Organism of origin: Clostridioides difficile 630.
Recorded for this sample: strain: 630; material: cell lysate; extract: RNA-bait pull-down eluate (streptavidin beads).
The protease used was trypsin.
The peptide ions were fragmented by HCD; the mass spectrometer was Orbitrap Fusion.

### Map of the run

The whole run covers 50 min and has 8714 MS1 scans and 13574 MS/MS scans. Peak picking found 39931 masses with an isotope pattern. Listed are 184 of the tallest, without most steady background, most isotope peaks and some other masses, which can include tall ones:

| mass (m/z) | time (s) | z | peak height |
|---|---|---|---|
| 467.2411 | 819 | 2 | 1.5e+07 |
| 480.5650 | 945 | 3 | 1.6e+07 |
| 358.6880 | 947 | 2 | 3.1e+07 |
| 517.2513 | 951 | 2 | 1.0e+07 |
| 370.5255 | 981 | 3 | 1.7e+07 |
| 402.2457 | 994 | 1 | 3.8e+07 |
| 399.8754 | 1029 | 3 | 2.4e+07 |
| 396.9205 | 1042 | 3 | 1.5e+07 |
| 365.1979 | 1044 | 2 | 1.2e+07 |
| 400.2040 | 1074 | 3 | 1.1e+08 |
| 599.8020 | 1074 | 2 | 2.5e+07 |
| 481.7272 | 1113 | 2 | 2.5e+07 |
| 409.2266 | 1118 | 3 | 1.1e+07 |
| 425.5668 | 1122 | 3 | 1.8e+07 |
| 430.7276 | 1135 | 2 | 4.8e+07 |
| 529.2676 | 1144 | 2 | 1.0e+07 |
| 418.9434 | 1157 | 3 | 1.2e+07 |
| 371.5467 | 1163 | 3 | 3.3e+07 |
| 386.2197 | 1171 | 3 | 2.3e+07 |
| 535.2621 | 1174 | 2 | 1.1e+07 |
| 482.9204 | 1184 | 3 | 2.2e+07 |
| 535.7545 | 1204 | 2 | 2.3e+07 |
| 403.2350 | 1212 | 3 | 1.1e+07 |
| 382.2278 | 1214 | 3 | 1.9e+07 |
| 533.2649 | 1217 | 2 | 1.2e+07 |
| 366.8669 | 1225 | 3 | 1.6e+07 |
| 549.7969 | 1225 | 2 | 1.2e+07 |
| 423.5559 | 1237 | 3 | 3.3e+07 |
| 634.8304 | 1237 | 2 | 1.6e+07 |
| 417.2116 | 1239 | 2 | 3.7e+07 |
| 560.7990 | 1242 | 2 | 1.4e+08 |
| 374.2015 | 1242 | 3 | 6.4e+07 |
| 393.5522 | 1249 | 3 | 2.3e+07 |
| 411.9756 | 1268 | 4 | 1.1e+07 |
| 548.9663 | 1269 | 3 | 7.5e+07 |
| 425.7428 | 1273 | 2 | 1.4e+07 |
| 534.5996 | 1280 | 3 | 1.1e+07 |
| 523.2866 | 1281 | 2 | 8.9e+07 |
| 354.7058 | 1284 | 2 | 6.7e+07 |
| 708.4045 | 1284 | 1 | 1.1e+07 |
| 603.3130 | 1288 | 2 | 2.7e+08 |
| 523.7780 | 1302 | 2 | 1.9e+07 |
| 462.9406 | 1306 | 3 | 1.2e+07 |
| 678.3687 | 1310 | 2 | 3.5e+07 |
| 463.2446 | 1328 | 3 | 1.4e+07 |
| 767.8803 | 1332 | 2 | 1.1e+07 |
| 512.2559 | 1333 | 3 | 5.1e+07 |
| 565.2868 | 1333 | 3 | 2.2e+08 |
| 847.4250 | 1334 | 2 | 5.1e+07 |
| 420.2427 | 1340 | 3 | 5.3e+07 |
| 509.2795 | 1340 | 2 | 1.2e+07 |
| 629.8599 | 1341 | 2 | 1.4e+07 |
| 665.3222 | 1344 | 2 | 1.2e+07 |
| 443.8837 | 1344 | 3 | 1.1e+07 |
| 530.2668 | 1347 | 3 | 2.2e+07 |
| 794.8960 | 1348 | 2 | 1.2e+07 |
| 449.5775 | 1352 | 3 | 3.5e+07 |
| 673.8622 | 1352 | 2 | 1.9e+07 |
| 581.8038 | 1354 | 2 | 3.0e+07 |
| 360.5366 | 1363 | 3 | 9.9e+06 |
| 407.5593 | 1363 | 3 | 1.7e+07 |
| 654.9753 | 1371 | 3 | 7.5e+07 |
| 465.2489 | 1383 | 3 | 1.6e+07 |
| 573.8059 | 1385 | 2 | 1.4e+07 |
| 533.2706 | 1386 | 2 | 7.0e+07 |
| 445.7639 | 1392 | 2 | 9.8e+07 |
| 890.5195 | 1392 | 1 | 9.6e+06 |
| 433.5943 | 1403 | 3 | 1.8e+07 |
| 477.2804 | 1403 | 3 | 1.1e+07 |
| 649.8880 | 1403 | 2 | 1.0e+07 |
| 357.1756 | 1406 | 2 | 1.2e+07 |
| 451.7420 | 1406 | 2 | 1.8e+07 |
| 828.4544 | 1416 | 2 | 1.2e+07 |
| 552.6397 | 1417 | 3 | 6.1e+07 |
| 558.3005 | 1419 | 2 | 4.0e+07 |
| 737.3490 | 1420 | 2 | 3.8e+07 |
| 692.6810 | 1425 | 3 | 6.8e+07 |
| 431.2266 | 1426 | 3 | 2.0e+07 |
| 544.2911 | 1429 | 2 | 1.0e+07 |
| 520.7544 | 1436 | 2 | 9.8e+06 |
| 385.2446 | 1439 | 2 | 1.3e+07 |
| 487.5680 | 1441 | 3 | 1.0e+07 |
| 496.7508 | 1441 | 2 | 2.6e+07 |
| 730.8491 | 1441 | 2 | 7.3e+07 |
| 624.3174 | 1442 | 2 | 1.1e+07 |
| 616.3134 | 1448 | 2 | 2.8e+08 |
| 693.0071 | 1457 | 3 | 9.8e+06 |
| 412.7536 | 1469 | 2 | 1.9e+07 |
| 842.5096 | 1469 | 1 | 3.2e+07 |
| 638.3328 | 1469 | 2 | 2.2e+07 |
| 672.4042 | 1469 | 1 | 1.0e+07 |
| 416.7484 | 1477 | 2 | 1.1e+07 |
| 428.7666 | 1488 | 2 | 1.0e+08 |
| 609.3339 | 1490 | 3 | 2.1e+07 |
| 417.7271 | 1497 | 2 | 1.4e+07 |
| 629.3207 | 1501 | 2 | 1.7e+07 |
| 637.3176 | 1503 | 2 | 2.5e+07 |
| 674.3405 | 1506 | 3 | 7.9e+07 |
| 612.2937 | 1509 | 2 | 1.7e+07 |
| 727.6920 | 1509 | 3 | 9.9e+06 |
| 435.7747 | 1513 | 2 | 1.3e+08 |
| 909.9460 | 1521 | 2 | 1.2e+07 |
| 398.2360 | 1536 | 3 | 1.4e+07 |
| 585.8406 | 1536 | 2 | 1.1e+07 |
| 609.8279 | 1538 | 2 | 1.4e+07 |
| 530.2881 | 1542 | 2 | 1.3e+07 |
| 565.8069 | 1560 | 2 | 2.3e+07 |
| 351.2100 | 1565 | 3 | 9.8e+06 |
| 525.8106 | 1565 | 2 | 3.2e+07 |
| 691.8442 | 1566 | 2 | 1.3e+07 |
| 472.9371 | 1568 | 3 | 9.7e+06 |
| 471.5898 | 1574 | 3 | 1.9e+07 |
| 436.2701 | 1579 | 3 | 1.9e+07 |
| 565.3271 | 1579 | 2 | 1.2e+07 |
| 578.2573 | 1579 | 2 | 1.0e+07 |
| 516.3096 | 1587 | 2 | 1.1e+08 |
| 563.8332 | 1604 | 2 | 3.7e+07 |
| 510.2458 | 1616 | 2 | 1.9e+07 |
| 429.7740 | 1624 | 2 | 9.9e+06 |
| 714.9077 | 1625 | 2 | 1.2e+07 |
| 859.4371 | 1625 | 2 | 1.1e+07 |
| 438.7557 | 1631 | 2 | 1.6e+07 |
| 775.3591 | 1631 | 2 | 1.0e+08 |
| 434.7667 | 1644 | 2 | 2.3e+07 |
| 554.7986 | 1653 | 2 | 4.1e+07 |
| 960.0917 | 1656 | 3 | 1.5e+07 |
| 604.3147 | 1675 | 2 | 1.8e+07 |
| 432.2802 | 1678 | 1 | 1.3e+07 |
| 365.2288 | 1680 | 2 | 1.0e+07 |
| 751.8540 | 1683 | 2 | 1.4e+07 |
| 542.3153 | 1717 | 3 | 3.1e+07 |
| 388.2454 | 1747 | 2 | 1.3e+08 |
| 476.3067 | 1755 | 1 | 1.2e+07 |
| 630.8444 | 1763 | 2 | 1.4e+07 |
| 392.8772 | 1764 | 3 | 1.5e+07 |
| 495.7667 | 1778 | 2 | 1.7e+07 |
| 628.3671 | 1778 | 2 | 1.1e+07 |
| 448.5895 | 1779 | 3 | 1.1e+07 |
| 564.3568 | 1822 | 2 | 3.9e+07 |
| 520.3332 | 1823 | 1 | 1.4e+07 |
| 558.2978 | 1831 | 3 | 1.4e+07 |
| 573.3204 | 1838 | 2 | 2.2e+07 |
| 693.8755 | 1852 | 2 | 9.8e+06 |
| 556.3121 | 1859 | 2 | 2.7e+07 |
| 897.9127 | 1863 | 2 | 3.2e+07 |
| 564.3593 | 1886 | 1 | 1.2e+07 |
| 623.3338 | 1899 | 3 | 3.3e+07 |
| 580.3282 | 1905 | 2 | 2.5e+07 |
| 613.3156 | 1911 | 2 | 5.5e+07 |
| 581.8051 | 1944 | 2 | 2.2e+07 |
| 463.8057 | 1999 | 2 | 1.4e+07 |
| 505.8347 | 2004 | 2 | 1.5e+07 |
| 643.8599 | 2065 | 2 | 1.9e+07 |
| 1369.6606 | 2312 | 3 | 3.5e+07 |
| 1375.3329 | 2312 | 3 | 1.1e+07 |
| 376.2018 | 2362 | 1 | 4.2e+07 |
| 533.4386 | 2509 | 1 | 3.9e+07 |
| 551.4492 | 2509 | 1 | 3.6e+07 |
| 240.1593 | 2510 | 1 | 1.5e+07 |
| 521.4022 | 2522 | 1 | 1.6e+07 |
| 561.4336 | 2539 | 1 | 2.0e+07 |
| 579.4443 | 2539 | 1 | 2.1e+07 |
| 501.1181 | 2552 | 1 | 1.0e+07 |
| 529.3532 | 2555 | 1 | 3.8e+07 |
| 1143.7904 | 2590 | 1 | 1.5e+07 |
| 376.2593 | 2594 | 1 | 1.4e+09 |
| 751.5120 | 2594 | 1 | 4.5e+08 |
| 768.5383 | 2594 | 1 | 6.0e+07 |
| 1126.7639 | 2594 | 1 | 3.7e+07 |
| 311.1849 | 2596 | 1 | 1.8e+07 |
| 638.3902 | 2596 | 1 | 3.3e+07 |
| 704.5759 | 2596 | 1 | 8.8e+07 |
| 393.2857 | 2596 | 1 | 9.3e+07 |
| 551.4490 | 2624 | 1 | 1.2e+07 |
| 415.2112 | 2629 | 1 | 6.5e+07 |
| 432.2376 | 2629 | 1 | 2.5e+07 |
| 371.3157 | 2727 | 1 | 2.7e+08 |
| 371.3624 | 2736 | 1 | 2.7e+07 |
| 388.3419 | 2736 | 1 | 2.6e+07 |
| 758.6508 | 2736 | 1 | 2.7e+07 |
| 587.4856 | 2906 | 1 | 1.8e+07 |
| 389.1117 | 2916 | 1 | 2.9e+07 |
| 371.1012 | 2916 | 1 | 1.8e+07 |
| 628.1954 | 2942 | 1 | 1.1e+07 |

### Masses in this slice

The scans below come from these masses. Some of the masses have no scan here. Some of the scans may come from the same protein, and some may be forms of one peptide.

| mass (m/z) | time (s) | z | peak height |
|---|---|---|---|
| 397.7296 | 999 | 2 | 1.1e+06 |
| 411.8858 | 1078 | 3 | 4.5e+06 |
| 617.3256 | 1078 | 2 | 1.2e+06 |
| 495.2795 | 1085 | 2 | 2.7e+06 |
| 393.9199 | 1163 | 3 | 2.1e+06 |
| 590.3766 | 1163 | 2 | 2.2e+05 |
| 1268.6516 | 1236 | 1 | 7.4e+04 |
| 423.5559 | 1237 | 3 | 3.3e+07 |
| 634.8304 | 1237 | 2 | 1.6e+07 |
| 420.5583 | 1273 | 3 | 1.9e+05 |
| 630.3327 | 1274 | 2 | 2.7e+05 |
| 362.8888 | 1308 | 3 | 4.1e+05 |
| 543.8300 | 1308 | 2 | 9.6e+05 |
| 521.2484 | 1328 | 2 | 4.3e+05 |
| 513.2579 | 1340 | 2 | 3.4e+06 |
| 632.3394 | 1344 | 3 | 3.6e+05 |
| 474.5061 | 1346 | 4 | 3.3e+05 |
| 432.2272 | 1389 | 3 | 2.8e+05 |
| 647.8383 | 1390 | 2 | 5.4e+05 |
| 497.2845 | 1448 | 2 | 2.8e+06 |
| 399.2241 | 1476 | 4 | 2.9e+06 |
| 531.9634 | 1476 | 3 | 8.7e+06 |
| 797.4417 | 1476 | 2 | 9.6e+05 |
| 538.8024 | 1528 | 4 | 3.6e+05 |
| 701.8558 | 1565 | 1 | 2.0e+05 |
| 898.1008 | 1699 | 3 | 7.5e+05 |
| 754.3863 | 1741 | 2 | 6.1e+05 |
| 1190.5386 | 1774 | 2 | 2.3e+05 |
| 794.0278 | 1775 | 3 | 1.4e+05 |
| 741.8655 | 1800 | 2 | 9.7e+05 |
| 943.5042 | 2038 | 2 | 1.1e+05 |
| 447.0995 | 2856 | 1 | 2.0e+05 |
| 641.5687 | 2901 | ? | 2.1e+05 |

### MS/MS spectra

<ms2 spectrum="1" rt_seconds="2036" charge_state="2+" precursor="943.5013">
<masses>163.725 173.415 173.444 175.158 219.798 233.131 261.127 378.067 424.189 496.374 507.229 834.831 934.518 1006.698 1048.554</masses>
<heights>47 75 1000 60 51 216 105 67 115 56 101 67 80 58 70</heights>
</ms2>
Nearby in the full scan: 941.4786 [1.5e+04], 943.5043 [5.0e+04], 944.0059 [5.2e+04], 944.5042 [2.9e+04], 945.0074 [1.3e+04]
ID: M[+15.9949]IYTVTLNPSIDYIVK
Estimated probability: 85%
Other candidates: something else [15%]
From: Tagatose-6-phosphate kinase (fruK, Q185E1)
Fragment ions: 233.131: a2, 424.189: b3, 261.127: b2, 507.229: b4-H2O, 934.518: y8, 1048.554: y9

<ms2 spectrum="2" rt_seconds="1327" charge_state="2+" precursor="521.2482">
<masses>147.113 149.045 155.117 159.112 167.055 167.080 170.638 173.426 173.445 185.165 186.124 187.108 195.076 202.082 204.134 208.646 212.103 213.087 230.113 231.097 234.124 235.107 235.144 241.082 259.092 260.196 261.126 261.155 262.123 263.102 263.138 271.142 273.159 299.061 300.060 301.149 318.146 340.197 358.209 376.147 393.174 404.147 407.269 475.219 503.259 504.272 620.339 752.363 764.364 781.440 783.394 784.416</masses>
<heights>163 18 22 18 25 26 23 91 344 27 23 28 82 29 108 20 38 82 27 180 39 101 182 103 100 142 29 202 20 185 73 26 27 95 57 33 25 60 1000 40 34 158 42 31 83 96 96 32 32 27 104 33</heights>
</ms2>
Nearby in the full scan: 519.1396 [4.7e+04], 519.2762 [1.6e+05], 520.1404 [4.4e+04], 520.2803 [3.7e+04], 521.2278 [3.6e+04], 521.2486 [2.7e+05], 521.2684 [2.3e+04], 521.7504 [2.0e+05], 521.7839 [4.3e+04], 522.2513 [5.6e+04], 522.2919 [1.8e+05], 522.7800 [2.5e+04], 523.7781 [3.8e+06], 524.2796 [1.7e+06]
ID: EEYVYPGGK
Estimated probability: 99%
Other candidates: none found
From: Tagatose-6-phosphate kinase (fruK, Q185E1)
Fragment ions: 358.209: y4, 261.155: y3, 235.144: internal YV-CO, 231.097: a2, 147.113: y1, 404.147: b3-H2O, 204.134: y2, 241.082: b2-H2O, 259.092: b2, 620.339: y6, 263.138: internal YV, 340.197: y4-H2O, 212.103: internal PGG, 187.108: y2-NH3, 318.146: internal YPG, 186.124: y2-H2O

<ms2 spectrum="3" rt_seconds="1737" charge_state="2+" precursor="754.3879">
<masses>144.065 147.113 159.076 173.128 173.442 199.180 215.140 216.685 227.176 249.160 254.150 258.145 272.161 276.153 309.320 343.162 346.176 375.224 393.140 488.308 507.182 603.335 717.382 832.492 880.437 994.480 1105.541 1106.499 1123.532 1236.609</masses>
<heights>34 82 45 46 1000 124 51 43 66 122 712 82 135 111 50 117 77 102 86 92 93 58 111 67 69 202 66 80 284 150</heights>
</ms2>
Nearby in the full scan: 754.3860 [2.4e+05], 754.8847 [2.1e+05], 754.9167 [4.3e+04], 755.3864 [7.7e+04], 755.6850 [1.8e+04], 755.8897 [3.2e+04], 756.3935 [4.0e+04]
ID: GTLIENYNDIVEK
Estimated probability: 99%
Other candidates: none found
From: Homoserine kinase (thrB, Q185Q8)
Fragment ions: 254.150: b3-H2O, 1123.532: y9, 994.480: y8, 1236.609: y10, 272.161: b3, 199.180: internal LI-CO, 343.162: internal NDI, 276.153: y2, 717.382: y6, 375.224: y3, 507.182: internal NYND, 488.308: y4, 393.140: internal YND, 147.113: y1, 258.145: y2-H2O, 1106.499: y9-NH3, 880.437: y7, 227.176: internal LI, 603.335: y5, 215.140: internal TL, 159.076: b2

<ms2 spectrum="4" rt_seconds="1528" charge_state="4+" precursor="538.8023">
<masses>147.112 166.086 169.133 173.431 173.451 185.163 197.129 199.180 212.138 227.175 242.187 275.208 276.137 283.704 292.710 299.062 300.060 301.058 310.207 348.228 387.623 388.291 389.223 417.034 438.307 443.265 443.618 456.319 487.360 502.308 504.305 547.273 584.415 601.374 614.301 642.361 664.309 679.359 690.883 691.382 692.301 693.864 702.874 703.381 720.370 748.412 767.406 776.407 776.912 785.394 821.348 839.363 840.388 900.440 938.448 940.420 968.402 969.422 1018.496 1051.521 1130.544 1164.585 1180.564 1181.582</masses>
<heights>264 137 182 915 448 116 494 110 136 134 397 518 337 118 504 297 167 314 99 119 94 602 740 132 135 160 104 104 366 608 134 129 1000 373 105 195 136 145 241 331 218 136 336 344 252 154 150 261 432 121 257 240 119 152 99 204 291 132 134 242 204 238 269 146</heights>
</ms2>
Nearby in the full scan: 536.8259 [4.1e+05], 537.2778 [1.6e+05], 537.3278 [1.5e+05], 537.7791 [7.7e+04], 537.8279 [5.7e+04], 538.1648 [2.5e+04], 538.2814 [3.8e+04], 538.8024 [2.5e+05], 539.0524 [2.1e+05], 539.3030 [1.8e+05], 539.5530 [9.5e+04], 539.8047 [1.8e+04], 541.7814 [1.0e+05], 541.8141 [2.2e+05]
ID: no peptide assigned

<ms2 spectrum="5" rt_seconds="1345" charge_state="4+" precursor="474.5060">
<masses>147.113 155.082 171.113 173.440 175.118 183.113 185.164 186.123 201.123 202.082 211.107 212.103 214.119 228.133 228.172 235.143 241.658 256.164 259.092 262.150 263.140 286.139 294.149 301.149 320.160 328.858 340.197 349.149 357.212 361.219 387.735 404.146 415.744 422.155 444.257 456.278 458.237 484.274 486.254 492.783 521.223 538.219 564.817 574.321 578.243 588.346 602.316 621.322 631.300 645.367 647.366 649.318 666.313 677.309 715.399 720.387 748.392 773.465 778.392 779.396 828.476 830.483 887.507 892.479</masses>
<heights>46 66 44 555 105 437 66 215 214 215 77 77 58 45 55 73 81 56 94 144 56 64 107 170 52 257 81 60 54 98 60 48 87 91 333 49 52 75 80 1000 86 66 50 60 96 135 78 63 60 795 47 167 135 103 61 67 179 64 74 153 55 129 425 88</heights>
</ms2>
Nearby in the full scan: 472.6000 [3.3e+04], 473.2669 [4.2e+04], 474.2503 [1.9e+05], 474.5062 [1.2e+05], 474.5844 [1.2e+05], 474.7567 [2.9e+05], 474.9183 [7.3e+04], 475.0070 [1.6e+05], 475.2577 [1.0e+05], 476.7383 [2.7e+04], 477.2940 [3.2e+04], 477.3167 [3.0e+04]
ID: VKEEYVYPGGKGINVSR
Estimated probability: 99%
Other candidates: none found
From: Tagatose-6-phosphate kinase (fruK, Q185E1)
Fragment ions: 492.783: y10++, 645.367: y6, 887.507: y9, 444.257: y9++, 328.858: y10+++, 186.123: internal GK, 748.392: b6, 301.149: internal NVS, 649.318: b5, 262.150: y2, 588.346: y5, 830.483: y8, 175.118: y1, 361.219: y3, 259.092: internal EE, 422.155: internal EEY, 415.744: y8++, 521.223: internal EEYV, 340.197: internal PGGK, 486.254: b4, 212.103: internal PGG, 484.274: y10-NH3++, 235.143: internal YV-CO, 155.082: internal PG, 773.465: y7, 621.322: a5, 631.300: b5-H2O, 574.321: y11++, 214.119: internal NV, 263.140: internal YV, 228.172: b2, 357.212: b3, 458.237: y4-NH3, 404.146: internal EEY-H2O, 228.133: internal IN, 171.113: internal GI

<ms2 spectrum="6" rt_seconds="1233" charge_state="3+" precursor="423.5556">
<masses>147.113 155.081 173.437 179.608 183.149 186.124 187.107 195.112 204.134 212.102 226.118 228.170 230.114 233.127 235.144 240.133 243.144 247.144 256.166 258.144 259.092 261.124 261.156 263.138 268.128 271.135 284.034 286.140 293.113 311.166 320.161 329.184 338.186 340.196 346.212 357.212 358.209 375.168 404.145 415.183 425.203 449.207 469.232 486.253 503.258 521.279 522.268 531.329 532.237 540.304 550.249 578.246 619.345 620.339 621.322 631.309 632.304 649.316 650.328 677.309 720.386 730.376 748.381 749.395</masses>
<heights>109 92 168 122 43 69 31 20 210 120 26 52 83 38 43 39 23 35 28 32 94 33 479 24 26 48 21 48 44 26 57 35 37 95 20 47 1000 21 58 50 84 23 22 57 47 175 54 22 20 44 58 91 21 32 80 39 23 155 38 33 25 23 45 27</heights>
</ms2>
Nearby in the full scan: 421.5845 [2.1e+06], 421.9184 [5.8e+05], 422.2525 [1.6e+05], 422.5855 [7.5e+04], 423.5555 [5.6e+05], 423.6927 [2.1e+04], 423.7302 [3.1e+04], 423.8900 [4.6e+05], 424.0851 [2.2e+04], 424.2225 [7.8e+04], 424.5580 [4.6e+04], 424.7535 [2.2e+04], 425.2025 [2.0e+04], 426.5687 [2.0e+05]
Compared with scan 2, this peptide measures about 227.16 Da heavier. The peaks in common include that scan's y1, y2, y3, y4 and y6. Shifted by that mass: that scan's b2 to 486.253 (b4 here).
ID: VKEEYVYPGGK
Estimated probability: 99%
Other candidates: none found
From: Tagatose-6-phosphate kinase (fruK, Q185E1)
Fragment ions: 358.209: y4, 261.156: y3, 204.134: y2, 521.279: y5, 649.316: b5, 179.608: y4++, 212.102: internal PGG, 147.113: y1, 340.196: y4-H2O, 259.092: internal EE, 155.081: internal PG, 621.322: a5, 186.124: y2-H2O, 550.249: internal KEEY, 486.253: b4, 228.170: b2, 357.212: b3, 748.381: b6, 293.113: internal EY, 235.144: internal YV-CO, 240.133: internal KE-H2O, 631.309: b5-H2O, 233.127: internal YP-CO, 261.124: internal YP, 620.339: y6, 258.144: internal KE, 187.107: y2-NH3, 720.386: a6, 263.138: internal YV, 243.144: y3-H2O, 730.376: b6-H2O, 469.232: b4-NH3, 375.168: internal YPGG

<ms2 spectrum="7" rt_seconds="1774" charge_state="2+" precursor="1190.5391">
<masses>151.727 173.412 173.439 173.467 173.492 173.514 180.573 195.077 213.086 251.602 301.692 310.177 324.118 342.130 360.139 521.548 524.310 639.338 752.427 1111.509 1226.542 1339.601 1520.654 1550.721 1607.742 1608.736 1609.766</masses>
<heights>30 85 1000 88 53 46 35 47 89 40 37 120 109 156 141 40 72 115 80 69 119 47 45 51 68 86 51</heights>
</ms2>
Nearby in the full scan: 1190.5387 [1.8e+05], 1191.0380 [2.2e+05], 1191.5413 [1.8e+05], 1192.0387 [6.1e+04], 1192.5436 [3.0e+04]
ID: ETEIN[+0.9840]GQGPNIDDEDIDTLYK
Estimated probability: 85%
Other candidates: something else [15%]
From: Tagatose-6-phosphate kinase (fruK, Q185E1)
Fragment ions: 342.130: b3-H2O, 360.139: b3, 310.177: y2, 1226.542: y10, 639.338: y5, 213.086: b2-H2O, 1608.736: y14 M+1, 752.427: y6, 524.310: y4, 1111.509: y9, 1607.742: y14, 1550.721: y13, 1339.601: y11

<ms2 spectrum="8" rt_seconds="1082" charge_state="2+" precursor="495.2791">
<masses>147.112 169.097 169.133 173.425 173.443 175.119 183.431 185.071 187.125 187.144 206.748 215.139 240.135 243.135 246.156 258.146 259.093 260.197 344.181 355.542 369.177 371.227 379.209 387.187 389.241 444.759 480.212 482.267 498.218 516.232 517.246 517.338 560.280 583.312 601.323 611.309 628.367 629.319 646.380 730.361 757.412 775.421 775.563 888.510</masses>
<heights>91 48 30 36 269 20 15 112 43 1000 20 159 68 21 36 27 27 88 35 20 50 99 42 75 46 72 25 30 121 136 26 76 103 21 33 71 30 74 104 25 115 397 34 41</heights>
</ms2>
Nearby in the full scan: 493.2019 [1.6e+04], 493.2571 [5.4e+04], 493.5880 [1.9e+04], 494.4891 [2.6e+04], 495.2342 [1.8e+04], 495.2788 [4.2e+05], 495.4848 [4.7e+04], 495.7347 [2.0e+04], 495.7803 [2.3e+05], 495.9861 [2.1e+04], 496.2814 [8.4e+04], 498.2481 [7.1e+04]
ID: TLEEKELK
Estimated probability: 99%
Other candidates: none found
From: Tagatose-6-phosphate kinase (fruK, Q185E1)
Fragment ions: 187.144: a2, 775.421: y6, 215.139: b2, 516.232: internal EEKE, 757.412: y6-H2O, 646.380: y5, 371.227: y3-H2O, 147.112: y1, 260.197: y2, 517.338: y4, 387.187: internal EEK, 444.759: y7++, 240.135: internal EK-H2O, 369.177: internal EEK-H2O, 389.241: y3, 379.209: y6-H2O++, 888.510: y7, 344.181: b3, 601.323: b5, 628.367: y5-H2O, 258.146: internal EK, 259.093: internal EE, 730.361: b6, 243.135: internal LE, 583.312: b5-H2O

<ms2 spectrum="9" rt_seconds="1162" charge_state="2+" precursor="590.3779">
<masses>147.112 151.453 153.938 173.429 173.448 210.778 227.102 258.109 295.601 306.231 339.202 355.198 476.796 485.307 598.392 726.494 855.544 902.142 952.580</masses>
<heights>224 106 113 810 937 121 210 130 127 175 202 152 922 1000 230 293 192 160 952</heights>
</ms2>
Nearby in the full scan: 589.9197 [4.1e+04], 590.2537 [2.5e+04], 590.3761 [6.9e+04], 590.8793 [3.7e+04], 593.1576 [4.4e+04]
ID: VKPEKIPAGIK
Estimated probability: 99%
Other candidates: none found
From: Homoserine kinase (thrB, Q185Q8)
Fragment ions: 485.307: y5, 952.580: y9, 476.796: y9++, 726.494: y7, 598.392: y6, 147.112: y1, 227.102: internal PE, 339.202: internal IPAG, 855.544: y8, 355.198: internal KPE

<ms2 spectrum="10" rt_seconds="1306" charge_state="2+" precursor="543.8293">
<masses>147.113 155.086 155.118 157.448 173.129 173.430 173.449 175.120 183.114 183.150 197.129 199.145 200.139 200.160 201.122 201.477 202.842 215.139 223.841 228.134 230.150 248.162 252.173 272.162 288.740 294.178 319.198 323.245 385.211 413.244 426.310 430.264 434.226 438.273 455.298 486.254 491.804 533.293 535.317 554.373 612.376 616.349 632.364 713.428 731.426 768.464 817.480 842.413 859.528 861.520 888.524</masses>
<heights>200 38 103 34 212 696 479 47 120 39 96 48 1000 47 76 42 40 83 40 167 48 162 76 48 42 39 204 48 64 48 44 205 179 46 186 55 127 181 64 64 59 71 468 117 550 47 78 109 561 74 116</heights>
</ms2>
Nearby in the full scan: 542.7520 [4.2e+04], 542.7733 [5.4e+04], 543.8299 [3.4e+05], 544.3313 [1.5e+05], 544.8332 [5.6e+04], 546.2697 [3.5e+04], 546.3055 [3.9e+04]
ID: NIKVVVDATK
Estimated probability: 99%
Other candidates: none found
From: Tagatose-6-phosphate kinase (fruK, Q185E1)
Fragment ions: 200.139: a2, 859.528: y8, 731.426: y7, 632.364: y6, 430.264: y8++, 319.198: y3, 147.113: y1, 455.298: b4, 533.293: y5, 434.226: y4, 228.134: b2, 248.162: y2, 713.428: y7-H2O, 385.211: internal VVDA, 535.317: precursor-NH3++, 554.373: b5, 413.244: internal VVVD, 230.150: y2-H2O, 199.145: internal VV, 768.464: b7, 438.273: b4-NH3, 426.310: internal KVVV

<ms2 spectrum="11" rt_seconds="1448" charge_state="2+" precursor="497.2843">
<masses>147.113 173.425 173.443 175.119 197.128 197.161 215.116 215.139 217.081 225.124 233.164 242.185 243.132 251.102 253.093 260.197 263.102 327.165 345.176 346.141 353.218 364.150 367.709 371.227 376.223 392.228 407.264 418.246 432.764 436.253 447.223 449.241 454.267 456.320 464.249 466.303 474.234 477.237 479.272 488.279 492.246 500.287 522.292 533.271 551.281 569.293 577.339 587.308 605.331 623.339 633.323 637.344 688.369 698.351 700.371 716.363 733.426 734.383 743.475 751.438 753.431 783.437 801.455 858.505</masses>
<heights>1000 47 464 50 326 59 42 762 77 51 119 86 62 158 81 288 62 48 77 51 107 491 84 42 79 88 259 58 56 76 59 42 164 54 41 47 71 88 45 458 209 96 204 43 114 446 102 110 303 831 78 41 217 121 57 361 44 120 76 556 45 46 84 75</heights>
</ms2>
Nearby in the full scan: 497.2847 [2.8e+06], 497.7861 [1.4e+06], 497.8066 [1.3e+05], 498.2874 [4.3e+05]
ID: ELKTDFIK
Estimated probability: 99%
Other candidates: none found
From: Tagatose-6-phosphate kinase (fruK, Q185E1)
Fragment ions: 147.113: y1, 623.339: y5, 215.139: a2, 751.438: y6, 364.150: internal TDF, 488.279: precursor-H2O++, 569.293: b5-H2O, 716.363: b6-H2O, 605.331: y5-H2O, 260.197: y2, 407.264: y3, 492.246: internal KTDF, 522.292: y4, 454.267: b4-H2O, 734.383: b6, 587.308: b5, 353.218: b3-H2O, 477.237: internal TDFI, 242.185: y2-H2O, 367.709: y6-NH3++, 376.223: y6++, 345.176: internal KTD, 217.081: internal TD, 243.132: b2, 263.102: internal DF, 432.764: y7++, 346.141: internal TDF-H2O, 225.124: b2-H2O, 327.165: internal KTD-H2O, 733.426: y6-H2O, 371.227: b3

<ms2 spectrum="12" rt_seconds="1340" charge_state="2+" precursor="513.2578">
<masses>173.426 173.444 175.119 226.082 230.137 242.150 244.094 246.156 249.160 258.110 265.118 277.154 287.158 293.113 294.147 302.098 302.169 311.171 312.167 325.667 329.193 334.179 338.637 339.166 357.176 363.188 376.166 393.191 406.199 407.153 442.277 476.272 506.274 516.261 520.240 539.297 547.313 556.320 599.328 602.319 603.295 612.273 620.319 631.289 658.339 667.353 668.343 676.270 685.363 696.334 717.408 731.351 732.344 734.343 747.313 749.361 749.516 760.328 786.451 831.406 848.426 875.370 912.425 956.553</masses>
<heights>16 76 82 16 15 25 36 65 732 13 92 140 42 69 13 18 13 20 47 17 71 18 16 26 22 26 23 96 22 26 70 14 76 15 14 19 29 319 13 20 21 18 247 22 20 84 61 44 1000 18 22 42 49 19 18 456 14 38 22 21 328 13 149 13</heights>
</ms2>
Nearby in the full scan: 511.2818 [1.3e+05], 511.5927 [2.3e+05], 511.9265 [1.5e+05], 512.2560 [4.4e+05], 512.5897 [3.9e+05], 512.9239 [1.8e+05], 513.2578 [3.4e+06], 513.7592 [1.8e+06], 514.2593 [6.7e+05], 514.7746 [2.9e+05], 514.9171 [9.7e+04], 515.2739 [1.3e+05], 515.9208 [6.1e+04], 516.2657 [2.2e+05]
ID: LYENIM[+15.9949]AR
Estimated probability: 99%
Other candidates: none found
From: Tagatose-6-phosphate kinase (fruK, Q185E1)
Fragment ions: 685.363: y6-CH4SO, 249.160: a2, 749.361: y6, 848.426: y7-CH4SO, 556.320: y5-CH4SO, 620.319: y5, 912.425: y7, 277.154: b2, 393.191: y3, 265.118: internal YE-CO, 175.119: y1, 506.274: y4, 329.193: y3-CH4SO, 442.277: y4-CH4SO, 293.113: internal YE, 246.156: y2, 731.351: y6-H2O, 244.094: internal EN, 339.166: internal ENI-H2O, 376.166: y3-NH3, 357.176: internal ENI, 406.199: b3, 603.295: y5-NH3, 226.082: internal EN-H2O, 520.240: b4

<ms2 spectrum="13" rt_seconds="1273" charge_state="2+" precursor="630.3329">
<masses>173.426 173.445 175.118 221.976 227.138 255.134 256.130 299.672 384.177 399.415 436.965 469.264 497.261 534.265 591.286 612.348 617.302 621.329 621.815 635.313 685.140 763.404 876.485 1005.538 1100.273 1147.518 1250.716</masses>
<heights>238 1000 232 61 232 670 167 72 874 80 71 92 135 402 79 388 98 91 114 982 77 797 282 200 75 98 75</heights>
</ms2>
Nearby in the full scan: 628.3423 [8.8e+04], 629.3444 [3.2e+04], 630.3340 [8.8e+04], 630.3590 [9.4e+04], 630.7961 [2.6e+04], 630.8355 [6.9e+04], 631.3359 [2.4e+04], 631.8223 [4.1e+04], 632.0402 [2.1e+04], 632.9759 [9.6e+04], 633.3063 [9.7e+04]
ID: [+26.0157]-LDELKTGSTNR
Estimated probability: 90%
Other candidates: none found
From: Tagatose-6-phosphate kinase (fruK, Q185E1)
Fragment ions: 635.313: y6, 384.177: b3, 763.404: y7, 255.134: b2, 534.265: y5, 876.485: y8, 175.118: y1, 227.138: a2, 1005.538: y9, 497.261: b4, 621.815: precursor-NH3++, 617.302: y6-H2O, 469.264: a4, 621.329: precursor-H2O++

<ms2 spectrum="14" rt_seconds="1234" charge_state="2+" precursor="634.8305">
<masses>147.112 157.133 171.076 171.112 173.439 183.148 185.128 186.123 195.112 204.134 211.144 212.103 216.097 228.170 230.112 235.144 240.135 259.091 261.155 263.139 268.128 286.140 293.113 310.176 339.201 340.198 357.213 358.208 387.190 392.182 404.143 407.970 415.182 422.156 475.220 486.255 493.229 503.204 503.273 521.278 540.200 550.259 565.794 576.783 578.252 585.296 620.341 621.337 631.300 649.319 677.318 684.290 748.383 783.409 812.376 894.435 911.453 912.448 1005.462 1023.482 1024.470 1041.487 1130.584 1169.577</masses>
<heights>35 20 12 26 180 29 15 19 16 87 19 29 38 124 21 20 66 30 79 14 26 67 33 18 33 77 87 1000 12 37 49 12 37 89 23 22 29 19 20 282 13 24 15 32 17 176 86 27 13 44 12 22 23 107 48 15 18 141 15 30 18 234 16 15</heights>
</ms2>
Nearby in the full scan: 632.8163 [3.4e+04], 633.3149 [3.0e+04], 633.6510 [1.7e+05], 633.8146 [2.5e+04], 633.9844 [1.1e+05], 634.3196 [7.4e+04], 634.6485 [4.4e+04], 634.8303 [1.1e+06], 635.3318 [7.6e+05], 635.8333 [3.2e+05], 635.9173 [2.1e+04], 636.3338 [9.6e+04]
Same neutral mass as scan 6, at another charge and at about the same time. Recurring here: that scan's b4, b5, b6, y1, y2, y3, y4 and y6.
ID: VKEEYVYPGGK
Estimated probability: 99%
Other candidates: none found
From: Tagatose-6-phosphate kinase (fruK, Q185E1)
Fragment ions: 358.208: y4, 1041.487: y9, 585.296: y10++, 912.448: y8, 228.170: b2, 783.409: y7, 422.156: internal EEY, 204.134: y2, 357.213: b3, 620.341: y6, 261.155: y3, 340.198: y4-H2O, 404.143: internal EEY-H2O, 649.319: b5, 392.182: internal EYV, 147.112: y1, 293.113: internal EY, 339.201: b3-H2O, 576.783: y10-NH3++, 259.091: internal EE, 1023.482: y9-H2O, 212.103: internal PGG, 748.383: b6, 486.255: b4, 235.144: internal YV-CO, 186.123: y2-H2O, 211.144: b2-NH3, 911.453: b7, 1024.470: y9-NH3, 1169.577: y10, 263.139: internal YV, 387.190: internal KEE

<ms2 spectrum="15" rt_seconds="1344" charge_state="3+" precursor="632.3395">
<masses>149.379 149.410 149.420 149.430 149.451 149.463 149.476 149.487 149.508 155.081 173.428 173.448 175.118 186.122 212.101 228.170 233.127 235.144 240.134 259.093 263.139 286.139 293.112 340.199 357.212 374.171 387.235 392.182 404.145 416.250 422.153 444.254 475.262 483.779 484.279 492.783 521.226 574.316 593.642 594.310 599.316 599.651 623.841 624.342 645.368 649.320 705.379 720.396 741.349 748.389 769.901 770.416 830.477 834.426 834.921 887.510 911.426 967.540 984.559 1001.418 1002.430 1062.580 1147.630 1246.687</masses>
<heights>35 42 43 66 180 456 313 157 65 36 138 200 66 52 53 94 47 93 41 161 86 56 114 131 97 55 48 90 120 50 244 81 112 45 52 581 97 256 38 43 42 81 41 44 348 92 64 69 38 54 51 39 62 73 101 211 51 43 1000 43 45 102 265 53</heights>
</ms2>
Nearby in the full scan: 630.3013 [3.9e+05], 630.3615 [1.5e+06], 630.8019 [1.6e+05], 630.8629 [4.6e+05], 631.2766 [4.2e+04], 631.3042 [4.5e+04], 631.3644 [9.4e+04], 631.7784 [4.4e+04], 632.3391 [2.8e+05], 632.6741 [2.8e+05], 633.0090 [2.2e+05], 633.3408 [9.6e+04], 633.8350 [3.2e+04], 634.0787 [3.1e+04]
Same neutral mass as scan 5, in a different charge state and at about the same time. The peaks in common include that scan's b6, y1, y6, y8, y9, y9++, y10++ and y11++.
ID: VKEEYVYPGGKGINVSR
Estimated probability: 99%
Other candidates: none found
From: Tagatose-6-phosphate kinase (fruK, Q185E1)
Fragment ions: 984.559: y10, 492.783: y10++, 645.368: y6, 1147.630: y11, 574.316: y11++, 422.153: internal EEY, 887.510: y9, 259.093: internal EE, 340.199: internal PGGK, 404.145: internal EEY-H2O, 293.112: internal EY, 475.262: y4, 834.921: y15++ M+1, 521.226: internal EEYV, 357.212: b3, 228.170: b2, 235.144: internal YV-CO, 649.320: b5, 392.182: internal EYV, 263.139: internal YV, 444.254: y9++, 599.651: y16+++ M+1, 834.426: y15++, 720.396: a6, 175.118: y1, 705.379: y13++, 830.477: y8, 374.171: internal EYV-H2O, 748.389: b6, 1246.687: y12, 212.101: internal PGG, 484.279: y10-H2O++ M+1, 186.122: internal GK, 769.901: y14++, 387.235: y7++, 483.779: y10-H2O++, 624.342: y12++ M+1, 967.540: y10-NH3, 599.316: y16+++, 623.841: y12++, 155.081: internal PG

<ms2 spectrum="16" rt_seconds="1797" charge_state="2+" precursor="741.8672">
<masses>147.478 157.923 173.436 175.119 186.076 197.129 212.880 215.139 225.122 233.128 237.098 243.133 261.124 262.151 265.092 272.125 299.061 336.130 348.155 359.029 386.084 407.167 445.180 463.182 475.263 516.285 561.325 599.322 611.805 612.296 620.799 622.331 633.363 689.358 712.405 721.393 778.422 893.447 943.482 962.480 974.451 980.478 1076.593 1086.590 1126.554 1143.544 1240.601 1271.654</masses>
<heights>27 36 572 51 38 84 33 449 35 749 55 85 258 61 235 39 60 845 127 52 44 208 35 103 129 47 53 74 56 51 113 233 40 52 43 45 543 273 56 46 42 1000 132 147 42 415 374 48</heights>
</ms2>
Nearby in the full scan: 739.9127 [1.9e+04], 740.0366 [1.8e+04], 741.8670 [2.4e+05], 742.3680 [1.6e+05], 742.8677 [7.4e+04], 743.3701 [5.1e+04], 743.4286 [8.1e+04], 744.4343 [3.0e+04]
ID: EIPYSDGVFNVSR
Estimated probability: 99%
Other candidates: none found
From: Homoserine kinase (thrB, Q185Q8)
Fragment ions: 980.478: y9, 233.128: internal PY-CO, 778.422: y7, 215.139: a2, 1143.544: y10, 1240.601: y11, 893.447: y8, 261.124: internal PY, 622.331: y5, 475.263: y4, 348.155: internal PYS, 620.799: y11++, 463.182: internal PYSD, 243.133: b2, 262.151: y2, 612.296: y11-NH3++, 175.119: y1, 962.480: y9-H2O, 721.393: y6, 272.125: internal DGV, 225.122: b2-H2O

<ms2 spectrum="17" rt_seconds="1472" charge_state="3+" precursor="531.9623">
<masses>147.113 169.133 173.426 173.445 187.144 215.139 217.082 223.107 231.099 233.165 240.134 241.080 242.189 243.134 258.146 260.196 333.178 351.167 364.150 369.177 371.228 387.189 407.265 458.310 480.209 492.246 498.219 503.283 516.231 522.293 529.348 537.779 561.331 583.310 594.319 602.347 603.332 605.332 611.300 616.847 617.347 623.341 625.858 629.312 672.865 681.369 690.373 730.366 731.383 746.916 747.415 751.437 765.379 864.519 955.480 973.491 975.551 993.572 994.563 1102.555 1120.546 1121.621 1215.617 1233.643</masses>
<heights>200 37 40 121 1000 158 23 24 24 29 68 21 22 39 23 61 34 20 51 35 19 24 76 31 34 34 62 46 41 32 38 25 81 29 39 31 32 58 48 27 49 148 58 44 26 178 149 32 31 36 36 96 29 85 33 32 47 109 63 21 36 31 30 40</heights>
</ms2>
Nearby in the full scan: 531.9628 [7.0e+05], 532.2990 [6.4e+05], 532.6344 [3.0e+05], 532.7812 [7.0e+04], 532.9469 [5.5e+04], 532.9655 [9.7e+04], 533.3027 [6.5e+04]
Relative to scan 11, the neutral mass is about 600.31 Da heavier. Shared peaks include that scan's y1, y2, y3, y4, y5 and y6.
ID: TLEEKELKTDFIK
Estimated probability: 99%
Other candidates: none found
From: Tagatose-6-phosphate kinase (fruK, Q185E1)
Fragment ions: 187.144: a2, 147.113: y1, 681.369: y11-H2O++, 215.139: b2, 690.373: y11++, 623.341: y5, 993.572: y8, 751.437: y6, 864.519: y7, 561.331: y9++, 407.265: y3, 240.134: internal EK-H2O, 260.196: y2, 625.858: y10++, 605.332: y5-H2O, 364.150: internal TDF, 617.347: y10-NH3++, 975.551: y8-H2O, 516.231: internal EEKE, 243.134: internal LE, 594.319: b10++, 747.415: y12++ M+1, 746.916: y12++, 369.177: internal EEK-H2O, 492.246: internal KTDF, 522.293: y4, 730.366: b6, 583.310: b5-H2O, 616.847: y10-H2O++, 387.189: internal EEK, 258.146: internal EK, 217.082: internal TD, 242.189: y2-H2O, 371.228: internal KEL
Apparently also in the isolation window: YSGKISEVEVGIGEK (3+, m/z 532.28): 333.178: y3, 503.283: y5, 602.347: y6, 765.379: b7

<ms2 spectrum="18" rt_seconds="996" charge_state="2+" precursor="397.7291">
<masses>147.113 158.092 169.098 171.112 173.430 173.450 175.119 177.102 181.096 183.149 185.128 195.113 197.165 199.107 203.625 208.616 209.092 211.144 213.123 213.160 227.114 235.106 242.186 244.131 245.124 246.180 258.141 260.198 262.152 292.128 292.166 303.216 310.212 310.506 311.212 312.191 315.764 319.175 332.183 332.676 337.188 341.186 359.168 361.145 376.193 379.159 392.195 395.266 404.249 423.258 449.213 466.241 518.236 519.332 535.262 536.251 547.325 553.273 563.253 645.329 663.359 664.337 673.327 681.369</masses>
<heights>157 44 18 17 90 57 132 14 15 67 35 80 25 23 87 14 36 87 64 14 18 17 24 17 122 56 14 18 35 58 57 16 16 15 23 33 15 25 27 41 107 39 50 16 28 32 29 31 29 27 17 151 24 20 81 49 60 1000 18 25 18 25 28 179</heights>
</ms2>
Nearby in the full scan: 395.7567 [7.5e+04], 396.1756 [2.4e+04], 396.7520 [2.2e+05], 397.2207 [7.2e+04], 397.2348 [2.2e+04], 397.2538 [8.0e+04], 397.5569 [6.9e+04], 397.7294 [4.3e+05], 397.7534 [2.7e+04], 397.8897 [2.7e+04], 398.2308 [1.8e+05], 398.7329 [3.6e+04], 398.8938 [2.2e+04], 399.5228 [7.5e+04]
ID: IKSGFSR
Estimated probability: 90%
Other candidates: none found
From: Tagatose-6-phosphate kinase (fruK, Q185E1)
Fragment ions: 553.273: y5, 681.369: y6, 466.241: y4, 175.119: y1, 245.124: y2-NH3, 535.262: y5-H2O, 292.128: internal SGF, 536.251: y5-NH3, 158.092: y1-NH3, 332.676: y6-NH3++, 341.186: y6++, 262.152: y2, 312.191: b3-NH3, 379.159: internal SGFS, 392.195: y3-NH3, 332.183: y6-H2O++, 664.337: y6-NH3, 242.186: b2, 663.359: y6-H2O, 235.106: internal FS, 449.213: y4-NH3

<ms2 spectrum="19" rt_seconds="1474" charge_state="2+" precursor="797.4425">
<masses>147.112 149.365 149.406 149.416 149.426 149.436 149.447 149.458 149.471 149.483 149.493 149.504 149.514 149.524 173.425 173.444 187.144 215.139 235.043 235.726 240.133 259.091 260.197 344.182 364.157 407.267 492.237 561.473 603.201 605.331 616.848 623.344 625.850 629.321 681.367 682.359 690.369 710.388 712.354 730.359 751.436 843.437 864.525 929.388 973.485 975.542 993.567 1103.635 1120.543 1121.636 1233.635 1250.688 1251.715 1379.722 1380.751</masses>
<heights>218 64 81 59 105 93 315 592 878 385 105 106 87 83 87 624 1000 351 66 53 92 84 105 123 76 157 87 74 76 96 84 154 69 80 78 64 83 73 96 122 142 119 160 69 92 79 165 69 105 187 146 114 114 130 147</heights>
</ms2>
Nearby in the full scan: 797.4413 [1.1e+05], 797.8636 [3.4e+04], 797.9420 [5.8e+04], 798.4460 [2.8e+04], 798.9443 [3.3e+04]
The same neutral mass as scan 17, in a different charge state and at about the same time. The peaks in common include scan 17's y2, y3, y5, y6, y7, y8, y10++ and y11++.
ID: TLEEKELKTDFIK
Estimated probability: 99%
Other candidates: none found
From: Tagatose-6-phosphate kinase (fruK, Q185E1)
Fragment ions: 187.144: a2, 215.139: b2, 147.112: y1, 1121.636: y9, 993.567: y8, 864.525: y7, 407.267: y3, 623.344: y5, 751.436: y6, 1379.722: y11, 344.182: b3, 730.359: b6, 843.437: b7, 1250.688: y10, 260.197: y2, 712.354: b6-H2O, 605.331: y5-H2O, 259.091: internal EE, 616.848: y10-H2O++, 690.369: y11++, 975.542: y8-H2O, 681.367: y11-H2O++, 625.850: y10++, 1103.635: y9-H2O

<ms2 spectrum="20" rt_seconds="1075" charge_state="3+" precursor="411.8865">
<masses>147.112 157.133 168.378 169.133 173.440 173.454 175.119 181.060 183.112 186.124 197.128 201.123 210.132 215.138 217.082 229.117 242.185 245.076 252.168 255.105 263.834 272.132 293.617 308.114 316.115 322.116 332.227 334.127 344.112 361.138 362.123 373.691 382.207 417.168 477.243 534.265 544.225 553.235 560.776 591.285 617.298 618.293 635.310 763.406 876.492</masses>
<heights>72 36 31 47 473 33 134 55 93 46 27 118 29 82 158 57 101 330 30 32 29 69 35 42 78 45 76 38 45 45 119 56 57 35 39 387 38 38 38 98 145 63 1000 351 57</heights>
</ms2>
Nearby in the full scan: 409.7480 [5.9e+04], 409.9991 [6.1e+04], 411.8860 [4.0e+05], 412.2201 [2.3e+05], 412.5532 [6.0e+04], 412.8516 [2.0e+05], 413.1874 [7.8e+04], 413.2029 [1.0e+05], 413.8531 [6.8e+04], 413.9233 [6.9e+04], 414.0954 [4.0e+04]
Relative to scan 13, this peptide measures about 26.01 Da lighter. The peaks in common include scan 13's y1, y5, y6, y7 and y8. Moved by the same mass: scan 13's b2 to 229.117.
ID: LDELKTGSTNR
Estimated probability: 99%
Other candidates: none found
From: Tagatose-6-phosphate kinase (fruK, Q185E1)
Fragment ions: 635.310: y6, 534.265: y5, 763.406: y7, 245.076: internal DE, 217.082: internal DE-CO, 617.298: y6-H2O, 175.119: y1, 201.123: a2, 242.185: internal LK, 272.132: y2-NH3, 618.293: y6-NH3, 382.207: y7++, 229.117: b2, 876.492: y8, 373.691: y7-NH3++, 477.243: y4, 560.776: y10++

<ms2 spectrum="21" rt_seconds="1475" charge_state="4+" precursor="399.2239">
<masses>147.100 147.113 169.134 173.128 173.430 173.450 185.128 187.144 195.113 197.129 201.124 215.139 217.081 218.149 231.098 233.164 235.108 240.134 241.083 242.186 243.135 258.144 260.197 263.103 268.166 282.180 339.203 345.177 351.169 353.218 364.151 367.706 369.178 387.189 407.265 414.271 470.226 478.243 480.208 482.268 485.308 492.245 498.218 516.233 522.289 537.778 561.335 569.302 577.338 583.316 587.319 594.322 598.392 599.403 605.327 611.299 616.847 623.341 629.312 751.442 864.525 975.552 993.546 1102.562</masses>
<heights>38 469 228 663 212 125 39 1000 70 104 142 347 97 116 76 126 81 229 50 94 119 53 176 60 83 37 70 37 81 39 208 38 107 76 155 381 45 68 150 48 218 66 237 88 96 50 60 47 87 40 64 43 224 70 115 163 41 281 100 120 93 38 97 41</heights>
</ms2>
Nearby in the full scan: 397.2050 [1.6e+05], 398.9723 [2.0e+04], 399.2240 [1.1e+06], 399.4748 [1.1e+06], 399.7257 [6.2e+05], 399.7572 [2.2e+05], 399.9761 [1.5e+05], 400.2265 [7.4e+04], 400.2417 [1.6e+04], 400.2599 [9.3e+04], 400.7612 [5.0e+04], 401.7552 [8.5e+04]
The same neutral mass as scan 17, at another charge and at about the same time. Shared peaks include that scan's y1, y2, y3, y4, y5, y6, y7 and y9++.
ID: TLEEKELKTDFIK
Estimated probability: 99%
Other candidates: none found
From: Tagatose-6-phosphate kinase (fruK, Q185E1)
Fragment ions: 187.144: a2, 147.113: y1, 215.139: b2, 623.341: y5, 364.151: internal TDF, 260.197: y2, 407.265: y3, 751.442: y6, 605.327: y5-H2O, 369.178: internal EEK-H2O, 197.129: b2-H2O, 993.546: y8, 522.289: y4, 242.186: y2-H2O, 864.525: y7, 516.233: internal EEKE, 387.189: internal EEK, 492.245: internal KTDF, 561.335: y9++, 594.322: b10++, 616.847: y10-H2O++, 583.316: b5-H2O, 367.706: y6-NH3++, 975.552: y8-H2O, 345.177: internal KTD

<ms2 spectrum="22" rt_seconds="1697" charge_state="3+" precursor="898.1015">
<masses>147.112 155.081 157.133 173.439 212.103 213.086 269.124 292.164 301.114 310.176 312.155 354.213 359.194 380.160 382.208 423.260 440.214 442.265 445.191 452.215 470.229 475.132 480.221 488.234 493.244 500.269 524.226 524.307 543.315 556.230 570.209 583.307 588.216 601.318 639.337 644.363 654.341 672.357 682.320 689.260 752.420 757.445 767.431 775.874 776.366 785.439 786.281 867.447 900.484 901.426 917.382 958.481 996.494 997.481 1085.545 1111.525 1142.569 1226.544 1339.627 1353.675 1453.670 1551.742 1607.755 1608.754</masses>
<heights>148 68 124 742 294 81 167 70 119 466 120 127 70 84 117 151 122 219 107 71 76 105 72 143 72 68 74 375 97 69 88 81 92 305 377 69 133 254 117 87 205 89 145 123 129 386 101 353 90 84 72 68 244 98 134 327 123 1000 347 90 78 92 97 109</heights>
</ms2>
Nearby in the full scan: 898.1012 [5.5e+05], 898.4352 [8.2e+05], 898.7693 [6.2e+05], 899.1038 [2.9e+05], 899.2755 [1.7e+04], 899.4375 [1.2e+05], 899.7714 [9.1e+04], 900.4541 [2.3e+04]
Compared with scan 7, the neutral mass is about 312.22 Da heavier. The peaks in common include that scan's y2, y4, y5, y6, y9, y10, y11 and y14. Moved by the same mass: that scan's b3 to 672.357 (b6 here).
ID: ALKETEIN[+0.9840]GQGPNIDDEDIDTLYK
Estimated probability: 95%
Other candidates: none found
From: Tagatose-6-phosphate kinase (fruK, Q185E1)
Fragment ions: 1226.544: y10, 310.176: y2, 785.439: b7, 639.337: y5, 524.307: y4, 867.447: y7, 1339.627: y11, 1111.525: y9, 212.103: internal PN, 672.357: b6, 996.494: y8, 442.265: b4, 752.420: y6, 269.124: internal GPN, 423.260: y3, 147.112: y1, 767.431: b7-H2O, 488.234: internal KETE, 1085.545: b10, 654.341: b6-H2O, 157.133: a2, 775.874: y13++, 1142.569: b11, 440.214: internal PNID, 301.114: internal N[+0.9840]GQ, 382.208: internal GPNI, 1608.754: y14 M+1, 445.191: internal DIDT, 475.132: internal DDED, 543.315: b5, 1607.755: y14, 1353.675: b13, 757.445: a7, 1453.670: y12, 292.164: y2-H2O, 359.194: internal KET, 644.363: a6, 155.081: internal GP

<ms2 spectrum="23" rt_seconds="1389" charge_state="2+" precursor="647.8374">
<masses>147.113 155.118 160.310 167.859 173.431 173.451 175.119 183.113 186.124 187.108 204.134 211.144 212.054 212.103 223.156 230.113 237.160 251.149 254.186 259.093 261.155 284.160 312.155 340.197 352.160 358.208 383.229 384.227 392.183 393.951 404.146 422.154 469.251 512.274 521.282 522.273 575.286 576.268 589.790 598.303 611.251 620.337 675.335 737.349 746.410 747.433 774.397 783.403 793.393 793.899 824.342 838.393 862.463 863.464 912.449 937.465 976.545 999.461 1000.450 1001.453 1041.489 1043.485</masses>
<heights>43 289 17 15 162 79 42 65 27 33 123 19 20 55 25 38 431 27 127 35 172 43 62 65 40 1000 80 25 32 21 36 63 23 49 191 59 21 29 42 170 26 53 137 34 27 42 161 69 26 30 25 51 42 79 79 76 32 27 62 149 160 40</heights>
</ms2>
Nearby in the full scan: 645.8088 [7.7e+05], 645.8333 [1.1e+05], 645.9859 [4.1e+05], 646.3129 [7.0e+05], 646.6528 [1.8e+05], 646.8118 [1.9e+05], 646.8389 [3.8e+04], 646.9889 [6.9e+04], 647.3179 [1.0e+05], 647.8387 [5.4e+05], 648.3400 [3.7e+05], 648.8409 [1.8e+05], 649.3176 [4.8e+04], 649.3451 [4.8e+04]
Compared with scan 14, the neutral mass is about 26.01 Da heavier. The peaks in common include that scan's y1, y2, y3, y4, y6, y7, y8 and y9. Shifted by that mass: scan 14's b2 to 254.186, b3 to 383.229, b4 to 512.274, b5 to 675.335, b6 to 774.397.
ID: [+26.0157]-VKEEYVYPGGK
Estimated probability: 90%
Other candidates: none found
From: Tagatose-6-phosphate kinase (fruK, Q185E1)
Fragment ions: 358.208: y4, 237.160: b2-NH3, 261.155: y3, 774.397: b6, 1041.489: y9, 675.335: b5, 254.186: b2, 204.134: y2, 383.229: b3, 912.449: y8, 937.465: b7, 783.403: y7, 340.197: y4-H2O, 422.154: internal EEY, 212.103: internal PGG, 620.337: y6, 512.274: b4, 147.113: y1, 404.146: internal EEY-H2O, 259.093: internal EE, 187.108: y2-NH3, 392.183: internal EYV, 186.124: y2-H2O, 746.410: a6

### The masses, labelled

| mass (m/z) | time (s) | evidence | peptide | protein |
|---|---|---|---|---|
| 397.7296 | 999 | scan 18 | IKSGFSR | fruK |
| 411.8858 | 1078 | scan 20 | LDELKTGSTNR | fruK |
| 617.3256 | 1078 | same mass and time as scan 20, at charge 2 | LDELKTGSTNR | fruK |
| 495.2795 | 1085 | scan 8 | TLEEKELK | fruK |
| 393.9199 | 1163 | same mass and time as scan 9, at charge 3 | VKPEKIPAGIK | thrB |
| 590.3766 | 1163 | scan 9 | VKPEKIPAGIK | thrB |
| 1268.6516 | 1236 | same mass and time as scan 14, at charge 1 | VKEEYVYPGGK | fruK |
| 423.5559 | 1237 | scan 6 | VKEEYVYPGGK | fruK |
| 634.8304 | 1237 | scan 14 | VKEEYVYPGGK | fruK |
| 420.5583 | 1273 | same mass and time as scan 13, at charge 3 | [+26.0157]-LDELKTGSTNR | fruK |
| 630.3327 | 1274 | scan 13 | [+26.0157]-LDELKTGSTNR | fruK |
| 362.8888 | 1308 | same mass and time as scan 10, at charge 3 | NIKVVVDATK | fruK |
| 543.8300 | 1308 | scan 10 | NIKVVVDATK | fruK |
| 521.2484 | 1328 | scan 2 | EEYVYPGGK | fruK |
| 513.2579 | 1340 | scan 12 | LYENIM[+15.9949]AR | fruK |
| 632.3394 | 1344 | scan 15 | VKEEYVYPGGKGINVSR | fruK |
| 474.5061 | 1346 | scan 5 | VKEEYVYPGGKGINVSR | fruK |
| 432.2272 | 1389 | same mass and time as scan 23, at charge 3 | [+26.0157]-VKEEYVYPGGK | fruK |
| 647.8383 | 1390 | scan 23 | [+26.0157]-VKEEYVYPGGK | fruK |
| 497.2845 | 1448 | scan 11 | ELKTDFIK | fruK |
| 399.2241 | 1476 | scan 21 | TLEEKELKTDFIK | fruK |
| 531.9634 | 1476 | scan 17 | TLEEKELKTDFIK | fruK |
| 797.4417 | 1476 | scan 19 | TLEEKELKTDFIK | fruK |
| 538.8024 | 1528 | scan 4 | not assigned | - |
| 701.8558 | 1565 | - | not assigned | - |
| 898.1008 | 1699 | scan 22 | ALKETEIN[+0.9840]GQGPNIDDEDIDTLYK | fruK |
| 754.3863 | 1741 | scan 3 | GTLIENYNDIVEK | thrB |
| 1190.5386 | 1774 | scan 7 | ETEIN[+0.9840]GQGPNIDDEDIDTLYK | fruK |
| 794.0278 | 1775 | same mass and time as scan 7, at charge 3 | ETEIN[+0.9840]GQGPNIDDEDIDTLYK | fruK |
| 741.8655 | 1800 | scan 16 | EIPYSDGVFNVSR | thrB |
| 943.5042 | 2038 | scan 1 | M[+15.9949]IYTVTLNPSIDYIVK | fruK |
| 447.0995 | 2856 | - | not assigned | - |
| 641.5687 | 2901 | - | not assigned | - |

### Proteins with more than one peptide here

- Scans 1, 2, 5, 6, 7, 8, 10, 11, 12, 13, 14, 15, 17, 18, 19, 20, 21, 22 and 23: 13 peptides of Tagatose-6-phosphate kinase (fruK, Q185E1). These scans cover residues 1-44, 70-89, 96-119, 144-151 and 156-165 of its 305 residues.
- Scans 3, 9 and 16: 3 peptides of Homoserine kinase (thrB, Q185Q8). These scans cover residues 66-76, 182-194 and 224-236 of its 297 residues.